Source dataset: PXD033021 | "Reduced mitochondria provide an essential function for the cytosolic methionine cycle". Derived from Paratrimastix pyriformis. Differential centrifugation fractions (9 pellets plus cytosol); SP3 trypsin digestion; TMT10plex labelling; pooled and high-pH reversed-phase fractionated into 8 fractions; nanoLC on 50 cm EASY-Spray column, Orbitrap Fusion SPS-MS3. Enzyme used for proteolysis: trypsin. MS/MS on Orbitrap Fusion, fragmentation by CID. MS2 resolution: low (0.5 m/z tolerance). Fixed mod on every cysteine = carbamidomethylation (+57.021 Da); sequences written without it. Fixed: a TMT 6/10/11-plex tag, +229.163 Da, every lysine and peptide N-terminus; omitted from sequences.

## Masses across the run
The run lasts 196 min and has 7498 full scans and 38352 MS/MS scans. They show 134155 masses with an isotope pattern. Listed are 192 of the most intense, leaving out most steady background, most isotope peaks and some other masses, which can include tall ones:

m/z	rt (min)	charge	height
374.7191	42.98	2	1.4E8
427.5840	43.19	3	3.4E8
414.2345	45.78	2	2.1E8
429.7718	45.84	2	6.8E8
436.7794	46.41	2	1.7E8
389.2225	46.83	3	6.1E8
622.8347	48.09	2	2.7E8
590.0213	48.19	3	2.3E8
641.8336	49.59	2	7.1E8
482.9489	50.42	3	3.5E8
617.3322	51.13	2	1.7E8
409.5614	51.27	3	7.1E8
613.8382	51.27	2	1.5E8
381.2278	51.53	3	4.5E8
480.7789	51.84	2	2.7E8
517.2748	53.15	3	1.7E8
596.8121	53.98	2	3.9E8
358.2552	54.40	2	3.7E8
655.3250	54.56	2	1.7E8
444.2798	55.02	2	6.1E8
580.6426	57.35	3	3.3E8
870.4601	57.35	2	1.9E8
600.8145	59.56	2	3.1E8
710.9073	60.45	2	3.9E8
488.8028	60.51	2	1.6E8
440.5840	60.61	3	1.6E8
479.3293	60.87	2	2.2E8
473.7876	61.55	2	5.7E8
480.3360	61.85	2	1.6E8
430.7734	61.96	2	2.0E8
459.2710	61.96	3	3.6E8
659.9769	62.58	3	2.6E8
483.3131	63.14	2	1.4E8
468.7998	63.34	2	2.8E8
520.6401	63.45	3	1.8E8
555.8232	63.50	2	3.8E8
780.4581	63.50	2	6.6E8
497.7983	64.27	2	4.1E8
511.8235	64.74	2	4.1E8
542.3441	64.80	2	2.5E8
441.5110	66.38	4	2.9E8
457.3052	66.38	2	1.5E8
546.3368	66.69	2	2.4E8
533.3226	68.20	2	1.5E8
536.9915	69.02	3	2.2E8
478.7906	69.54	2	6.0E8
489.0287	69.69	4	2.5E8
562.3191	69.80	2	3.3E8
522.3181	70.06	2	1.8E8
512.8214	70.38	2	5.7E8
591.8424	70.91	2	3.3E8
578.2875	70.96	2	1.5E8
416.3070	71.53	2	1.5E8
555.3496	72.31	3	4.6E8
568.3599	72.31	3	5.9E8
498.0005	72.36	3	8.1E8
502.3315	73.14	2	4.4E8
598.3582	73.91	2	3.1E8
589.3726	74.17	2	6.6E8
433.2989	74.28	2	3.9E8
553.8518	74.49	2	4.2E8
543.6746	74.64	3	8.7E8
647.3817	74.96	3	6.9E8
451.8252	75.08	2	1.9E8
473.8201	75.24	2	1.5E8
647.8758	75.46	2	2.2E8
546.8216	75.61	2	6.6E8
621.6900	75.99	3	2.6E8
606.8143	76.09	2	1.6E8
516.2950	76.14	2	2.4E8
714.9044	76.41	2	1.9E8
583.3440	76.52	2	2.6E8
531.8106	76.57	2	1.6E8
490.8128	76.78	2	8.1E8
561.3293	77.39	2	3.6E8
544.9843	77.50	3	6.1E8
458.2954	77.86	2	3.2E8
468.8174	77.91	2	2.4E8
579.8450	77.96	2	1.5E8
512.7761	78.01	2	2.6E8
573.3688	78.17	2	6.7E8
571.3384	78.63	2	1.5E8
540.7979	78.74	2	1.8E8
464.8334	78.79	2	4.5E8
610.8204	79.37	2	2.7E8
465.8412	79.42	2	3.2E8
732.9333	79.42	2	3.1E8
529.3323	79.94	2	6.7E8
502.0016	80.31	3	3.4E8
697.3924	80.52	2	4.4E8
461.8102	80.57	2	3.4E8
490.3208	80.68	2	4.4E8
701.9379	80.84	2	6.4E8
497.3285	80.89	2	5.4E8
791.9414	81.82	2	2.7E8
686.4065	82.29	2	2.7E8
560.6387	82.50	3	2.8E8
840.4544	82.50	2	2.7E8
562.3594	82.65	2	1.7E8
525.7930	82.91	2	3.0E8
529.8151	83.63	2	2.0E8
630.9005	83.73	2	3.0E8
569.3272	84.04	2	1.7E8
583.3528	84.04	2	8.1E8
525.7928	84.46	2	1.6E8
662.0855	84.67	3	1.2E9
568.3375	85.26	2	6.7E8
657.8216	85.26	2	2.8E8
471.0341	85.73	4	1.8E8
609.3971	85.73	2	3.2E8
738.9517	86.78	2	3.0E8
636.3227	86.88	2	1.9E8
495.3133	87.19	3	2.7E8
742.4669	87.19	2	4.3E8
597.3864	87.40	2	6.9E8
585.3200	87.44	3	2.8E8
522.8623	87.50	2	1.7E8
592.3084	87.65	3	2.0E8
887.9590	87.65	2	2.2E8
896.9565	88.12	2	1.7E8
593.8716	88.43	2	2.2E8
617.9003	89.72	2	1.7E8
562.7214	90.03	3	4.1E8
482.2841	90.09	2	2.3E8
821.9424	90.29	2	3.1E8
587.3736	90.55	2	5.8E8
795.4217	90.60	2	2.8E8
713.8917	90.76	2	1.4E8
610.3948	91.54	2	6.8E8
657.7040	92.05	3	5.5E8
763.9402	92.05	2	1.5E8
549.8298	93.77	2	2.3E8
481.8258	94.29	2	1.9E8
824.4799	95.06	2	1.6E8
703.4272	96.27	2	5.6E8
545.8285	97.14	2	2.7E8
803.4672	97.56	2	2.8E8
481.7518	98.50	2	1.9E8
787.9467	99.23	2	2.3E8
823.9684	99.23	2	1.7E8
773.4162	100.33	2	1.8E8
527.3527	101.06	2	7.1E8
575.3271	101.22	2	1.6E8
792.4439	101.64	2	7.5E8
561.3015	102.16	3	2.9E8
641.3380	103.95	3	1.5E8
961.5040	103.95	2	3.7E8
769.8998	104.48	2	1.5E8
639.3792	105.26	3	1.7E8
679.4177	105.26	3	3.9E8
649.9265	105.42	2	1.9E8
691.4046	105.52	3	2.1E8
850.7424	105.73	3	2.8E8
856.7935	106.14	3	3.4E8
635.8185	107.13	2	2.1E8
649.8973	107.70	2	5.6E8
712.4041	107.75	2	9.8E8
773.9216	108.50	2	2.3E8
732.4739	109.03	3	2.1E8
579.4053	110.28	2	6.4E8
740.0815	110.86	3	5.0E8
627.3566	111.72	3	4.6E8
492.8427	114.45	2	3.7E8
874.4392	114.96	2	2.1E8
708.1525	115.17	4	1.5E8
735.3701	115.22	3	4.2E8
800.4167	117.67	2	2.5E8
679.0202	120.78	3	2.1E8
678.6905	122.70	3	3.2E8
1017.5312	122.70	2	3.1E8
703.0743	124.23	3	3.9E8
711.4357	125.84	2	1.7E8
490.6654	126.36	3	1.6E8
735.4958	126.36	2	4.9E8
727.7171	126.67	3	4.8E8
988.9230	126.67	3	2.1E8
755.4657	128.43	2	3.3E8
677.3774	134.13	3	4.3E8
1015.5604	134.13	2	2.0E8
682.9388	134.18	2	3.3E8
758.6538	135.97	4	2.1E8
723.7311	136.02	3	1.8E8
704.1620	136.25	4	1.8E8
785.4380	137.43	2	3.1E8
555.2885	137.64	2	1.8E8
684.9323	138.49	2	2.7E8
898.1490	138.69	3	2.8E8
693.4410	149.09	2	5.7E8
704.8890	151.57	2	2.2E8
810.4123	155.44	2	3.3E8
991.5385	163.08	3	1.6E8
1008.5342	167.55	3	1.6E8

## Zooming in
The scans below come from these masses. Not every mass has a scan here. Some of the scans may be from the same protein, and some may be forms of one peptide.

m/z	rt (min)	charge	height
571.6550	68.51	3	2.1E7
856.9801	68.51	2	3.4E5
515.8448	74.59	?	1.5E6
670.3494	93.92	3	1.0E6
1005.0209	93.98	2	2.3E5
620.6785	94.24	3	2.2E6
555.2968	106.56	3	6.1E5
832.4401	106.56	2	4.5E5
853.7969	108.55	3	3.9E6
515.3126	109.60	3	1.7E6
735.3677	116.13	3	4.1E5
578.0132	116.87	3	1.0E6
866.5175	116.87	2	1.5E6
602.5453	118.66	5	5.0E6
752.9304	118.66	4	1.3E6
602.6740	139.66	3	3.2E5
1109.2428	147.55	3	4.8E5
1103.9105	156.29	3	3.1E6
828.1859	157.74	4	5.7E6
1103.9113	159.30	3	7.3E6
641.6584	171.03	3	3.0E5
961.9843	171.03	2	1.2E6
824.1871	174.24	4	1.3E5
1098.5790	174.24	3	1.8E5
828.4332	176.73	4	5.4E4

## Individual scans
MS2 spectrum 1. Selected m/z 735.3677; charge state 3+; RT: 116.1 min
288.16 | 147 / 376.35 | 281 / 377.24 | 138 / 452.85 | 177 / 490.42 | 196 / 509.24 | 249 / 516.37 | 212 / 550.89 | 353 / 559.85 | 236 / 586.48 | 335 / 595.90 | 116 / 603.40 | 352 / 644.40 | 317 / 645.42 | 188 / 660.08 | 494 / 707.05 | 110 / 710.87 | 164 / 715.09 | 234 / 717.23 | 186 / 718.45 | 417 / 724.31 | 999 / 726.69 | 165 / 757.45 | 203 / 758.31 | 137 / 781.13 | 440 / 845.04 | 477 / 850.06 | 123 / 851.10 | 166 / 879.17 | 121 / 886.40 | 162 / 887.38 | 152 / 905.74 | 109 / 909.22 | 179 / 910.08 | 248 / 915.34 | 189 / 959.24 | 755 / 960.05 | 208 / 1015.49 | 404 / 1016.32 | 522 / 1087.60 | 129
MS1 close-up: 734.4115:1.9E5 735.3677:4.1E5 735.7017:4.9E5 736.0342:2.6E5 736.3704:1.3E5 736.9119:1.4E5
Fragment annotation:
288.16 y2+
452.85 b5++
509.24 b6++
516.37 y4+
559.85 b7++
586.48 b8-H2O++
644.40 y5+
660.08 b9++
724.31 b10++
757.45 y6+
781.13 b11++
845.04 b12++
886.40 y7+ or b5-H2O+
959.24 b14++
1015.49 y8+ or b15++
Call: HFDCDLTAEELQEVIR
Reliability: 99%
Lower-ranked matches: none in contention

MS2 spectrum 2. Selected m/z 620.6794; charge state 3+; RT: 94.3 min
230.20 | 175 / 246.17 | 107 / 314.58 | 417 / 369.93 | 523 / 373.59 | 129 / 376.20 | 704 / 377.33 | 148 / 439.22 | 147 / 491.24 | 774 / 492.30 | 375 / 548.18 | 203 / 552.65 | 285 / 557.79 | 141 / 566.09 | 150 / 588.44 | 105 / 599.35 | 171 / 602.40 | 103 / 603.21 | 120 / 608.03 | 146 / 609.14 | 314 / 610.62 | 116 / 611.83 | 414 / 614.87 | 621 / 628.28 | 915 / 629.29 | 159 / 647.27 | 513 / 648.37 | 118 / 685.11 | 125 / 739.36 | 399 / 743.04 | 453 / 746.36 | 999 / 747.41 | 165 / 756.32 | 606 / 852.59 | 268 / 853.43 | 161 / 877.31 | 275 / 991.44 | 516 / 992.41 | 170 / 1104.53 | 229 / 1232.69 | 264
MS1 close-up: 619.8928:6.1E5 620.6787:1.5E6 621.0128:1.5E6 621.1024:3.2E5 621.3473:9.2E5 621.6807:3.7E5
Fragment annotation:
246.17 y2++
314.58 y3++
376.20 y1+
377.33 y1+ M+1
439.22 b6++
491.24 y2+
548.18 b3+
552.65 b8++
557.79 y7++
614.87 p-H2O+++
628.28 y3+
647.27 b4+
648.37 b4+ M+1
685.11 b10++
739.36 y4-NH3+
743.04 b11++
746.36 b5+
747.41 b5+ M+1
756.32 y4+
877.31 b6+
991.44 b7+
992.41 b7+ M+1
1104.53 b8+
1232.69 b9+
Call: FGNVVMNIQHDK
Reliability: 99%
Lower-ranked matches: none in contention

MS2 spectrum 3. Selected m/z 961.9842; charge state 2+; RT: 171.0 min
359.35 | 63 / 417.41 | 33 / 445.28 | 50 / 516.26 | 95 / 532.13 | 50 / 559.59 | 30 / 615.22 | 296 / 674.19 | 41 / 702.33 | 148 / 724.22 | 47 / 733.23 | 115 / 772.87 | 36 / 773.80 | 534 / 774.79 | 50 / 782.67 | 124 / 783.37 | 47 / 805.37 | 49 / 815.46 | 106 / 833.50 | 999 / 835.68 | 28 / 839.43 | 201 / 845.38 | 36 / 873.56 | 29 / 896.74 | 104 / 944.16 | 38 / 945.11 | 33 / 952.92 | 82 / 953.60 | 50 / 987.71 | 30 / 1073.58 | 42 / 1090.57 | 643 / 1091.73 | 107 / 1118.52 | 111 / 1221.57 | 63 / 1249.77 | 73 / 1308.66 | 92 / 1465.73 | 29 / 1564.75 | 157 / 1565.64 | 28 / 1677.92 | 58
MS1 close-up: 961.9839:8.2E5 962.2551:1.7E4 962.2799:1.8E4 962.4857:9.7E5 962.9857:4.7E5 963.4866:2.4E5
Fragment annotation:
359.35 y3+
417.41 a3+
445.28 b3+
516.26 b4+
615.22 b5+
702.33 b6+
815.46 b7-H2O+
833.50 b7+
952.92 p-H2O++
987.71 b9+
1073.58 y10-NH3+
1090.57 y10+
1091.73 y10+ M+1
1118.52 b10+
1249.77 b11+
1308.66 y12+
1465.73 b13+
1564.75 b14+
1565.64 b14+ M+1
1677.92 b15+
Call: SGAAVSMPGMMDTVLNL
Reliability: 99%
Lower-ranked matches: none in contention

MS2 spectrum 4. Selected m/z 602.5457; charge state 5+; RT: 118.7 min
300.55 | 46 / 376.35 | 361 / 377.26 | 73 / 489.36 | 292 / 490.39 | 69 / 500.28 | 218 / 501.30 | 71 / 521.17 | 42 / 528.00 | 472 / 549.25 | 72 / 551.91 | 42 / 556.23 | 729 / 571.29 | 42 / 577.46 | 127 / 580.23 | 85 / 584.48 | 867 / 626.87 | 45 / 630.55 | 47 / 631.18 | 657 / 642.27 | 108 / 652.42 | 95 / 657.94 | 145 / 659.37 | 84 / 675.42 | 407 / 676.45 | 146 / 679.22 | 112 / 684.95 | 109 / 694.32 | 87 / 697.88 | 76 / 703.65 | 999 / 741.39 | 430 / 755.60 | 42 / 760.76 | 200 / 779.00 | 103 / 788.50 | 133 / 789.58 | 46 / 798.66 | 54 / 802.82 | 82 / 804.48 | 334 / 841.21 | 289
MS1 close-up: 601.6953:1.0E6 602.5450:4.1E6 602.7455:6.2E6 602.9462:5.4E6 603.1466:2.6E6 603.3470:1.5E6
Fragment annotation:
376.35 y1+
377.26 y1+ M+1
489.36 y2+
490.39 y2+ M+1
500.28 b3+
501.30 b3+ M+1
584.48 y8++
642.27 y12+++
657.94 y9++ or b13+++
675.42 y4+
676.45 y4+ M+1
684.95 y13+++
703.65 b14+++
741.39 b15+++
760.76 y15+++
779.00 b16+++
788.50 y5+
789.58 y5+ M+1
802.82 b17+++
804.48 y16+++
Call: GNVVMNIQHDKFEHILADIK
Reliability: 99%
Lower-ranked matches: none in contention

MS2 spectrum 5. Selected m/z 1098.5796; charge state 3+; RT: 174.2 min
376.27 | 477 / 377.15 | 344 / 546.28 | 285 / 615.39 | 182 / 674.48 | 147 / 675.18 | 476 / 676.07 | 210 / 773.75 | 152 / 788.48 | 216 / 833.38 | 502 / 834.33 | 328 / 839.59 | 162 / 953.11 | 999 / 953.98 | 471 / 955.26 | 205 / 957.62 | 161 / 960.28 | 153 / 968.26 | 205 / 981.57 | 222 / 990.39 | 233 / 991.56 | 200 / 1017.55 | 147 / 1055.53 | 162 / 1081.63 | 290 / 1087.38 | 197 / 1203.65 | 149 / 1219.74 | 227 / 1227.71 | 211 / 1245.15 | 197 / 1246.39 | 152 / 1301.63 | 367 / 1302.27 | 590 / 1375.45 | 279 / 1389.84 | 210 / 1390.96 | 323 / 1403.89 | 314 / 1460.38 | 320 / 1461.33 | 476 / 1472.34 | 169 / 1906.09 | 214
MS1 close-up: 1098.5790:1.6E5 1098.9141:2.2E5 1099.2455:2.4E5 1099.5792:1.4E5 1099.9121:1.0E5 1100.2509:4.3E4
Fragment annotation:
376.27 y1+
546.28 y3+
615.39 b5+
675.18 y4+
676.07 y4+ M+1
773.75 b14-H2O++
788.48 y5+
833.38 b7+
834.33 b7+ M+1
839.59 b15++
953.11 b17++
981.57 b18++
990.39 y7+
1219.74 y9+
1389.84 y11+ or y24++
Call: SGAAVSMPGMMDTVLNLGLNDTTIEGLK
Reliability: 90%
Lower-ranked matches: none in contention

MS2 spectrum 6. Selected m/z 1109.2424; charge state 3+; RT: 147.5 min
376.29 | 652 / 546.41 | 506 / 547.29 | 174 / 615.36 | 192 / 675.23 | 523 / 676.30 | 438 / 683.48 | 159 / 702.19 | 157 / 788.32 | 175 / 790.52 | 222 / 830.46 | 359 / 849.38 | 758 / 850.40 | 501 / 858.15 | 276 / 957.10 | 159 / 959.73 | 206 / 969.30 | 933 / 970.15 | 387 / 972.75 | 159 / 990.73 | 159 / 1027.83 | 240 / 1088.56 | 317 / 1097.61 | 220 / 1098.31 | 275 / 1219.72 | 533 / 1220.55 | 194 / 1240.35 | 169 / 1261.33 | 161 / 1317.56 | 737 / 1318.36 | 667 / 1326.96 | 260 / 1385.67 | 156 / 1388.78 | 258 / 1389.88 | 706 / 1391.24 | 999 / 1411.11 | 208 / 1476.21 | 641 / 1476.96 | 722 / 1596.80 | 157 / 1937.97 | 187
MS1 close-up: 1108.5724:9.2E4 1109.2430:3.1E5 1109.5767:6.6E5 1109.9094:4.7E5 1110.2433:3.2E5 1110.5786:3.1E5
Compared with scan 5, this peptide measures about 31.99 Da heavier. Recurring here: that scan's b5+, y1+, y3+, y7+ and y9+. Moved by the same mass, divided by the ion's charge: that scan's b17++ to 969.30.
Fragment annotation:
376.29 y1+
546.41 y3+
547.29 y3+ M+1
615.36 b5+
849.38 b7+
850.40 b7+ M+1
969.30 b17++
990.73 y7+
1088.56 y18++
1219.72 y9+
1220.55 y9+ M+1
1389.88 y11+
1476.21 b27++
1476.96 y26++
1596.80 b14+
Call: SGAAVSM[Oxidation]PGM[Oxidation]MDTVLNLGLNDTTIEGLK
Reliability: 55%
Lower-ranked matches: SGAAVSM[Oxidation]PGMM[Oxidation]DTVLNLGLNDTTIEGLK (30%); SGAAVSMPGM[Oxidation]M[Oxidation]DTVLNLGLNDTTIEGLK (5%)

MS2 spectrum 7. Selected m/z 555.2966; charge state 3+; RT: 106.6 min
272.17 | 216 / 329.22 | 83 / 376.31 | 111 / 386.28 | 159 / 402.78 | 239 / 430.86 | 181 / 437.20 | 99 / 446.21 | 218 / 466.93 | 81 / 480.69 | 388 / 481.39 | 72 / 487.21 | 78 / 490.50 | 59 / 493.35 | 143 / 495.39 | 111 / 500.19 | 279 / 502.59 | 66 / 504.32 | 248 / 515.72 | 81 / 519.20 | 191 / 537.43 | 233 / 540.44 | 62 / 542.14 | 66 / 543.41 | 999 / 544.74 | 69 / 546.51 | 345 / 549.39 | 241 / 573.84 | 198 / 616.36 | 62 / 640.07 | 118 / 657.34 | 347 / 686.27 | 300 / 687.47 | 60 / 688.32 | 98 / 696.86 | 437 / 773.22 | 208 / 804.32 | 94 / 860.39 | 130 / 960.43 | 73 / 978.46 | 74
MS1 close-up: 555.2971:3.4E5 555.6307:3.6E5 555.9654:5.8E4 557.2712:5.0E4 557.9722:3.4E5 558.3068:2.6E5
Fragment annotation:
272.17 y2+
329.22 b5++
386.28 y3+
402.78 b6++
430.86 y7++
437.20 b7-H2O++
446.21 b7++
480.69 b8-H2O++
487.21 b3+
495.39 y8-H2O++
500.19 y4+
504.32 y8++
544.74 y9-H2O++
549.39 p-H2O+++
573.84 b9-H2O++
640.07 b10++
657.34 b5+
686.27 y5+
696.86 b11++
773.22 y6+
804.32 b6+
860.39 y7+
960.43 b8-H2O+
978.46 b8+
Call: AVSAVFSSWNNPR
Reliability: 99%
Lower-ranked matches: none in contention

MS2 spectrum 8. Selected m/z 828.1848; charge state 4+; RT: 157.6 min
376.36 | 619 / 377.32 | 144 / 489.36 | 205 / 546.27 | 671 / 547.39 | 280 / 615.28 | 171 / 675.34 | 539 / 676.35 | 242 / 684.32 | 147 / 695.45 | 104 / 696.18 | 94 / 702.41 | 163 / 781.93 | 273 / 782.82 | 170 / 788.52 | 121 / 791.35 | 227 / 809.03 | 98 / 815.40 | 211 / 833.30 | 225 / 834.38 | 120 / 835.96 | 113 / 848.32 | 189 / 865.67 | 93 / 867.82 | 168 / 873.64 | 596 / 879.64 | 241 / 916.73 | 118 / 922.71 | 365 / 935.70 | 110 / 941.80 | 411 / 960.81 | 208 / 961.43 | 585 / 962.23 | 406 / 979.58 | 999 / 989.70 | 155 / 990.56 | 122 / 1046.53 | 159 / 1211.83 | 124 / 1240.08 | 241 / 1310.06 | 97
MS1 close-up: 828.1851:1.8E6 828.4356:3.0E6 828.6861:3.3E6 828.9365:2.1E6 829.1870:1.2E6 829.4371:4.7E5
Fragment annotation:
376.36 y1+
377.32 y1+ M+1
489.36 y2+
546.27 y3+
547.39 y3+ M+1
615.28 b5+
675.34 y4+
676.35 y4+ M+1
684.32 b6-H2O+
695.45 y11++
702.41 b6+
781.93 b14-H2O++
788.52 y5+
791.35 b14++
809.03 y13++
815.40 b7-H2O+
833.30 b7+
834.38 b7+ M+1
865.67 y14++
961.43 b17++
989.70 b18++
Call: SGAAVSMPGMM[Oxidation]DTVLNLGLNDTTIEGLK
Reliability: 45%
Lower-ranked matches: SGAAVSMPGM[Oxidation]MDTVLNLGLNDTTIEGLK (40%)

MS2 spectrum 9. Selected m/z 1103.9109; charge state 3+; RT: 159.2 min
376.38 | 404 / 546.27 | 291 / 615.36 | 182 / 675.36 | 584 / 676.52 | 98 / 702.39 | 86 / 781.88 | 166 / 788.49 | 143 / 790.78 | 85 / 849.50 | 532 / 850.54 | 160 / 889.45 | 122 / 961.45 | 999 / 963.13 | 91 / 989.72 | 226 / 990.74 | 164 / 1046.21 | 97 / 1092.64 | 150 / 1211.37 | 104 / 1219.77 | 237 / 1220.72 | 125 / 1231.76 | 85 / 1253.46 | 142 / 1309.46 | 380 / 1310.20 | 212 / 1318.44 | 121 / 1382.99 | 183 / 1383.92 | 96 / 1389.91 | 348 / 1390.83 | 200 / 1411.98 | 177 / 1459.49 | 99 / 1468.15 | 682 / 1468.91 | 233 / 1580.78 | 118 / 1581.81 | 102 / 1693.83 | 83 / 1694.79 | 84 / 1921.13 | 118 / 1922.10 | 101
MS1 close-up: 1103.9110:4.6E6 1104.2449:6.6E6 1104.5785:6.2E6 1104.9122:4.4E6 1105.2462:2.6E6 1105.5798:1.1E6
Against scan 5, this peptide measures about 15.99 Da heavier. Shared peaks include that scan's b5+, y1+, y3+, y4+, y5+ and y9+. Shifted by that mass, divided by the ion's charge: scan 5's b7+ to 849.50, b17++ to 961.45, b18++ to 989.72.
Fragment annotation:
376.38 y1+
546.27 y3+
615.36 b5+
675.36 y4+
676.52 y4+ M+1
702.39 b6+
781.88 b14-H2O++
788.49 y5+
790.78 b14++
849.50 b7+
850.54 b7+ M+1
889.45 y6+
961.45 b17++
989.72 b18++
1046.21 b19++
1211.37 b22++
1219.77 y9+
1220.72 y9+ M+1
1309.46 b24-H2O++
1318.44 b24++
1382.99 b25++
1389.91 y11+
1390.83 y11+ M+1
1468.15 b27++
1580.78 b14+
1581.81 b14+ M+1
1693.83 b15+
1694.79 b15+ M+1
1921.13 b17+
1922.10 b17+ M+1
Call: SGAAVSM[Oxidation]PGMMDTVLNLGLNDTTIEGLK
Reliability: 75%
Lower-ranked matches: SGAAVSMPGM[Oxidation]MDTVLNLGLNDTTIEGLK (10%); SGAAVSMPGMM[Oxidation]DTVLNLGLNDTTIEGLK (10%)

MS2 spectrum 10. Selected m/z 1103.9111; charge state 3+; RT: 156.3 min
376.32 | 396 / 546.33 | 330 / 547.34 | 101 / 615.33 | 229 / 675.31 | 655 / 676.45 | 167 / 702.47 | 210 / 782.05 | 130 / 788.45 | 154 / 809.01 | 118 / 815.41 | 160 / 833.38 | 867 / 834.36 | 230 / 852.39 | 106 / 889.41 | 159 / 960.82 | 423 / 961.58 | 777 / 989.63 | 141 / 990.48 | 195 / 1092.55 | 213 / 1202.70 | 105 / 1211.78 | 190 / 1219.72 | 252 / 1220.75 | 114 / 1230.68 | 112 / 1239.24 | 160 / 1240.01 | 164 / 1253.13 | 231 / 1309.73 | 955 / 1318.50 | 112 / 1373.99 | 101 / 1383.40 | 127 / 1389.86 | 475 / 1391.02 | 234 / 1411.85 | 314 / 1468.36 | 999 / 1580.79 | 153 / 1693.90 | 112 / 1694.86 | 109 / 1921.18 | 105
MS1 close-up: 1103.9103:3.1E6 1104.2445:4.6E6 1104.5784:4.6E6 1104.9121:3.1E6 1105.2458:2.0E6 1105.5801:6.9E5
Fragment annotation:
376.32 y1+
546.33 y3+
547.34 y3+ M+1
615.33 b5+
675.31 y4+
676.45 y4+ M+1
702.47 b6+
782.05 b14-H2O++
788.45 y5+
809.01 y13++
815.41 b7-H2O+
833.38 b7+
834.36 b7+ M+1
889.41 y6+
960.82 b17++
989.63 b18++
990.48 y7+
1219.72 y9+
1220.75 y9+ M+1
1239.24 y21++
1318.50 b24++
1389.86 y11+
1391.02 y11+ M+1
1580.79 b14+
1693.90 b15+
1694.86 b15+ M+1
Call: SGAAVSMPGM[Oxidation]MDTVLNLGLNDTTIEGLK
Reliability: 50%
Lower-ranked matches: SGAAVSMPGMM[Oxidation]DTVLNLGLNDTTIEGLK (50%)

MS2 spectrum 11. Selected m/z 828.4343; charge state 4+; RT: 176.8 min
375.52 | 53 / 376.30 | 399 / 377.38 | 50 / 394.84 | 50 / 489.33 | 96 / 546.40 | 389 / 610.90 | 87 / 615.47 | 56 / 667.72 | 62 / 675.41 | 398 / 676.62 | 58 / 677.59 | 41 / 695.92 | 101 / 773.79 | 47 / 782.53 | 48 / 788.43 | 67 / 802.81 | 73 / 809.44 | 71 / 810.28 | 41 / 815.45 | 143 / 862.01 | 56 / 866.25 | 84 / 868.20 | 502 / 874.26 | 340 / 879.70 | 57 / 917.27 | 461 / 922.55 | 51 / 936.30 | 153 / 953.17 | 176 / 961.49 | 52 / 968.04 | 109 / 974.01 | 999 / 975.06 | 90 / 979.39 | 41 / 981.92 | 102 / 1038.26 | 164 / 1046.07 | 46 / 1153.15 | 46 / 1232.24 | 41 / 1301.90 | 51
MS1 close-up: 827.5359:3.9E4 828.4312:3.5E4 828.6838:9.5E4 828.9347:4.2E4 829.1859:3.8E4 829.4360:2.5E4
Fragment annotation:
376.30 y1+
377.38 y1+ M+1
394.84 y5++
489.33 y2+
546.40 y3+
610.90 y9++
615.47 b5+
675.41 y4+
695.92 y11++
788.43 y5+
809.44 y13++
815.45 b7-H2O+
866.25 y14++
1046.07 b19++
Call: SGAAVSMPGMM[Oxidation]DTVLNLGLN[Deamidated]DTTIEGLK
Reliability: 35%
Lower-ranked matches: SGAAVSMPGM[Oxidation]MDTVLNLGLN[Deamidated]DTTIEGLK (35%); SGAAVSM[Oxidation]PGMMDTVLNLGLNDTTIEGLK selected as M+1 (15%); SGAAVSM[Oxidation]PGMMDTVLNLGLN[Deamidated]DTTIEGLK (5%)

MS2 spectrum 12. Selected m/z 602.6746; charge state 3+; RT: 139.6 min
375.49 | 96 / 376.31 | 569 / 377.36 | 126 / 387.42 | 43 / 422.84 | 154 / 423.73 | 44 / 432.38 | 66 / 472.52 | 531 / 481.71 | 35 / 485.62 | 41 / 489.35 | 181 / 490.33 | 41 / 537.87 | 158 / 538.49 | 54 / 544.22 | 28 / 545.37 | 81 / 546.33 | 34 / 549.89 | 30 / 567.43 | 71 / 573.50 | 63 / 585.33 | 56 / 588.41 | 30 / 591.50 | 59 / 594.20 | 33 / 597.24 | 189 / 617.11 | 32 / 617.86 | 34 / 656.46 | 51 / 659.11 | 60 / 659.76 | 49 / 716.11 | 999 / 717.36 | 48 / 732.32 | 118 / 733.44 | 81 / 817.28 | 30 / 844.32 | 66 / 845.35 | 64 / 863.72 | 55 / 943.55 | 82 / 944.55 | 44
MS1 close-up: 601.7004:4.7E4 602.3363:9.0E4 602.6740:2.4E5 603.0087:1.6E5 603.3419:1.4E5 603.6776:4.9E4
Fragment annotation:
376.31 y1+
377.36 y1+ M+1
422.84 b6++
472.52 b7++
481.71 y6++
489.35 y2+
490.33 y2+ M+1
537.87 b8++
545.37 b3+
546.33 b3+ M+1
716.11 b11++
732.32 y4+
943.55 b7+
Call: APFPMAVMDQLK
Reliability: 99%
Lower-ranked matches: none in contention

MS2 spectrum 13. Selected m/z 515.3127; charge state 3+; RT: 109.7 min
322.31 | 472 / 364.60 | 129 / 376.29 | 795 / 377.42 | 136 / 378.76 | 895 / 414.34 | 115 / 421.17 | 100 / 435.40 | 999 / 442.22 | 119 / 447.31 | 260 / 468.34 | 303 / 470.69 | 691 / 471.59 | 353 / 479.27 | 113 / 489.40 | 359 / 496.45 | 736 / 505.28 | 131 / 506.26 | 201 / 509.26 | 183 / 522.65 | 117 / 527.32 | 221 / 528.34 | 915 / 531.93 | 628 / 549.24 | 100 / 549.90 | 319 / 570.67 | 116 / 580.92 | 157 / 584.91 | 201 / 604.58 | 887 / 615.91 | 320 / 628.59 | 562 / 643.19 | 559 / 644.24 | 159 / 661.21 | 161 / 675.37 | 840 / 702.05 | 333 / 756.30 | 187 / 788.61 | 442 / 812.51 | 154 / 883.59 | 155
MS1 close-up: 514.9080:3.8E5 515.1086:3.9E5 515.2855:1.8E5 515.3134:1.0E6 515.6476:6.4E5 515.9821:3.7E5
Relative to scan 4, the neutral mass is about 1464.78 Da lighter. The peaks in common include scan 4's y1+, y2+, y4+ and y5+.
Fragment annotation:
322.31 b3++
376.29 y1+
377.42 y1+ M+1
378.76 b4++
435.40 b5++
470.69 b6++
489.40 y2+
506.26 b2+
528.34 b7++
604.58 y3+
643.19 b3+
644.24 b3+ M+1
675.37 y4+
756.30 b4+
788.61 y5+
Call: FEHILADIK
Reliability: 99%
Lower-ranked matches: none in contention

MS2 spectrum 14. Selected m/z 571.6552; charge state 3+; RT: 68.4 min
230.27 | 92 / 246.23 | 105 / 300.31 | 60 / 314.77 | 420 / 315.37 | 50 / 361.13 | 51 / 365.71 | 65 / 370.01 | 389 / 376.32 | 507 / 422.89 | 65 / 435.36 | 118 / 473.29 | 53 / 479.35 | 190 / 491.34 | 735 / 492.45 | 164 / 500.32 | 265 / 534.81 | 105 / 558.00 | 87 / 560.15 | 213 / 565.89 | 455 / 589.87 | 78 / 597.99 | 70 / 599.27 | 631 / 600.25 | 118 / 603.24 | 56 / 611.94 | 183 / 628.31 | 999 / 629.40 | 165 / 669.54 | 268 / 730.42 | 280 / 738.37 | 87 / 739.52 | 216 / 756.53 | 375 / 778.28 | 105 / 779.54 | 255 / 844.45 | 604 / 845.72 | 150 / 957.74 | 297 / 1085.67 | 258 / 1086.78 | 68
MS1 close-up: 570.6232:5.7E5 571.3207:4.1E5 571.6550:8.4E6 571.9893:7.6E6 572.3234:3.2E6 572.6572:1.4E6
Against scan 2, the neutral mass is about 147.07 Da lighter. Recurring here: scan 2's y1+, y2+, y2++, y3+, y3++, y4+ and y7++. Shifted by that mass, divided by the ion's charge: scan 2's b4+ to 500.32 (b3+ here), b5+ to 599.27 (b4+ here), b6+ to 730.42 (b5+ here), b6++ to 365.71 (b5++ here), b7+ to 844.45 (b6+ here).
Fragment annotation:
246.23 y2++
300.31 b4++
314.77 y3++
365.71 b5++
376.32 y1+
422.89 b6++
435.36 y5++
473.29 y2-H2O+
479.35 b7++
491.34 y2+
500.32 b3+
558.00 y7++
565.89 p-H2O+++
599.27 b4+
600.25 b4+ M+1
611.94 b9++
628.31 y3+
629.40 y3+ M+1
669.54 b10++
730.42 b5+
738.37 y4-H2O+
739.52 y4-NH3+
756.53 y4+
844.45 b6+
1085.67 b8+
1086.78 b8+ M+1
Call: GNVVMNIQHDK
Reliability: 99%
Lower-ranked matches: none in contention

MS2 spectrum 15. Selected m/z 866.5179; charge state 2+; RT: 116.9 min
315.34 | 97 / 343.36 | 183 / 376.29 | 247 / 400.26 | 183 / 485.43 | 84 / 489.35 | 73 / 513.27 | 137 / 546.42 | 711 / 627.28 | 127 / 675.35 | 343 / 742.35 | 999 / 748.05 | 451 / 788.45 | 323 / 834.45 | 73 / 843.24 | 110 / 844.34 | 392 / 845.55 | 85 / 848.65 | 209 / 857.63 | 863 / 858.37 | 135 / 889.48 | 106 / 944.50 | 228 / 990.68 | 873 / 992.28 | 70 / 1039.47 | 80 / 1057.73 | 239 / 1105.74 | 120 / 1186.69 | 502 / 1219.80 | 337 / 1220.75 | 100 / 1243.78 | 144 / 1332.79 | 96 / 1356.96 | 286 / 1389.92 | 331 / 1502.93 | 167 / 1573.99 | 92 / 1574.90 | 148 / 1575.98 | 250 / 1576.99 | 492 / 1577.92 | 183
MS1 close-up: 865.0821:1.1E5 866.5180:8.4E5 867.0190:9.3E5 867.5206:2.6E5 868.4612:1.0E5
Compared with scan 5, the neutral mass is about 1561.70 Da lighter. Recurring here: that scan's y1+, y3+, y4+, y5+, y7+ and y9+.
Fragment annotation:
315.34 a1+
343.36 b1+
376.29 y1+
400.26 b2+
485.43 a3+
489.35 y2+
513.27 b3+
546.42 y3+
627.28 b4+
675.35 y4+
742.35 b5+
788.45 y5+
857.63 p-H2O++
858.37 p-NH3++
889.48 y6+
944.50 b7+
990.68 y7+
1039.47 b8-H2O+
1057.73 b8+
1105.74 y8+
1186.69 b9+
1219.80 y9+
1220.75 y9+ M+1
1243.78 b10+
1332.79 y10+
1356.96 b11+
1389.92 y11+
Call: LGLNDTTIEGLK
Reliability: 99%
Lower-ranked matches: none in contention

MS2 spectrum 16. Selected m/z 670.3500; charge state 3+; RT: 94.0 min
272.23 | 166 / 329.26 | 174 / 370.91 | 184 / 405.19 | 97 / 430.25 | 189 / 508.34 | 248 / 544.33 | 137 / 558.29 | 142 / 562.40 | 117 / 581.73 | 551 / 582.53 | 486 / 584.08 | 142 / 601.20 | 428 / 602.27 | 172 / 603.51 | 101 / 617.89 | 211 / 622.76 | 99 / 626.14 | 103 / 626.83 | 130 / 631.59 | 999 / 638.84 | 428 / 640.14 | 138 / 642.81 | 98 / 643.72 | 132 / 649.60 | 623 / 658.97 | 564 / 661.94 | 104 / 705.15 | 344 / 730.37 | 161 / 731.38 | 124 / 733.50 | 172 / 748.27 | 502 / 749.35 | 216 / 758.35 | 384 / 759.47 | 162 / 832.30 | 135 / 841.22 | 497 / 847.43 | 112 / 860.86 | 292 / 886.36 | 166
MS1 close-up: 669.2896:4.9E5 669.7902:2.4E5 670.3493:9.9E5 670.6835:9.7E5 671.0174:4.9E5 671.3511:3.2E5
Fragment annotation:
272.23 y2+
329.26 y3+
430.25 y4+
508.34 b8++
544.33 y5+
558.29 b4+
562.40 y10++
581.73 b9++
601.20 y6+
602.27 y6+ M+1
626.14 y11++
631.59 b10++
705.15 b11++
730.37 a6+ or y7-H2O+
733.50 b12++
748.27 y7+
749.35 y7+ M+1
758.35 b6+
759.47 b6+ M+1
841.22 b14++
847.43 y8+
886.36 b7+
Call: GTAVTVQEM[Oxidation]VFGNTGPR
Reliability: 99%
Lower-ranked matches: none in contention

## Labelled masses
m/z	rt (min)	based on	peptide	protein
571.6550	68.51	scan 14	GNVVMNIQHDK	PPDK
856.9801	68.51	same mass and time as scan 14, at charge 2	GNVVMNIQHDK	PPDK
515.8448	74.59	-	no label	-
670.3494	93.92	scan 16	GTAVTVQEM[Oxidation]VFGNTGPR	PPDK
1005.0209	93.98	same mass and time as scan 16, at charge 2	GTAVTVQEM[Oxidation]VFGNTGPR	PPDK
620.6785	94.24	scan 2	FGNVVMNIQHDK	PPDK
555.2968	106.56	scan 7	AVSAVFSSWNNPR	PPDK
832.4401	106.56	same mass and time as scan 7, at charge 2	AVSAVFSSWNNPR	PPDK
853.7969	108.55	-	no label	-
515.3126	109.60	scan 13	FEHILADIK	PPDK
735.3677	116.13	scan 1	HFDCDLTAEELQEVIR	PPDK
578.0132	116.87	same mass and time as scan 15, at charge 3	LGLNDTTIEGLK	PPDK
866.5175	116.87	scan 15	LGLNDTTIEGLK	PPDK
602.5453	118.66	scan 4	GNVVMNIQHDKFEHILADIK	PPDK
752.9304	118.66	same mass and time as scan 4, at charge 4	GNVVMNIQHDKFEHILADIK	PPDK
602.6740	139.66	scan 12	APFPMAVMDQLK	PPDK
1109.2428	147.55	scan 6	SGAAVSM[Oxidation]PGM[Oxidation]MDTVLNLGLNDTTIEGLK (site uncertain)	PPDK
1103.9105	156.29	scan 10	SGAAVSMPGM[Oxidation]MDTVLNLGLNDTTIEGLK (site uncertain)	PPDK
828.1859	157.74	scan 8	SGAAVSMPGMM[Oxidation]DTVLNLGLNDTTIEGLK (site uncertain)	PPDK
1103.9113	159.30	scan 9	SGAAVSM[Oxidation]PGMMDTVLNLGLNDTTIEGLK (site uncertain)	PPDK
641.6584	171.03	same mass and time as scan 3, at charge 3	SGAAVSMPGMMDTVLNL	PPDK
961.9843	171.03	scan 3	SGAAVSMPGMMDTVLNL	PPDK
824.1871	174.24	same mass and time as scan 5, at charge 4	SGAAVSMPGMMDTVLNLGLNDTTIEGLK	PPDK
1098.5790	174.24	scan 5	SGAAVSMPGMMDTVLNLGLNDTTIEGLK	PPDK
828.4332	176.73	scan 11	SGAAVSMPGMM[Oxidation]DTVLNLGLN[Deamidated]DTTIEGLK (modification uncertain)	PPDK

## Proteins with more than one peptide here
- Scans 1, 2, 3, 4, 5, 6, 7, 8, 9, 10, 11, 12, 13, 14, 15 and 16: 11 peptides of Pyruvate, phosphate dikinase (PPDK, A0SNX6). These scans cover residues 88-115, 135-155, 161-176, 188-199, 201-213 and 228-244 of its 878 residues.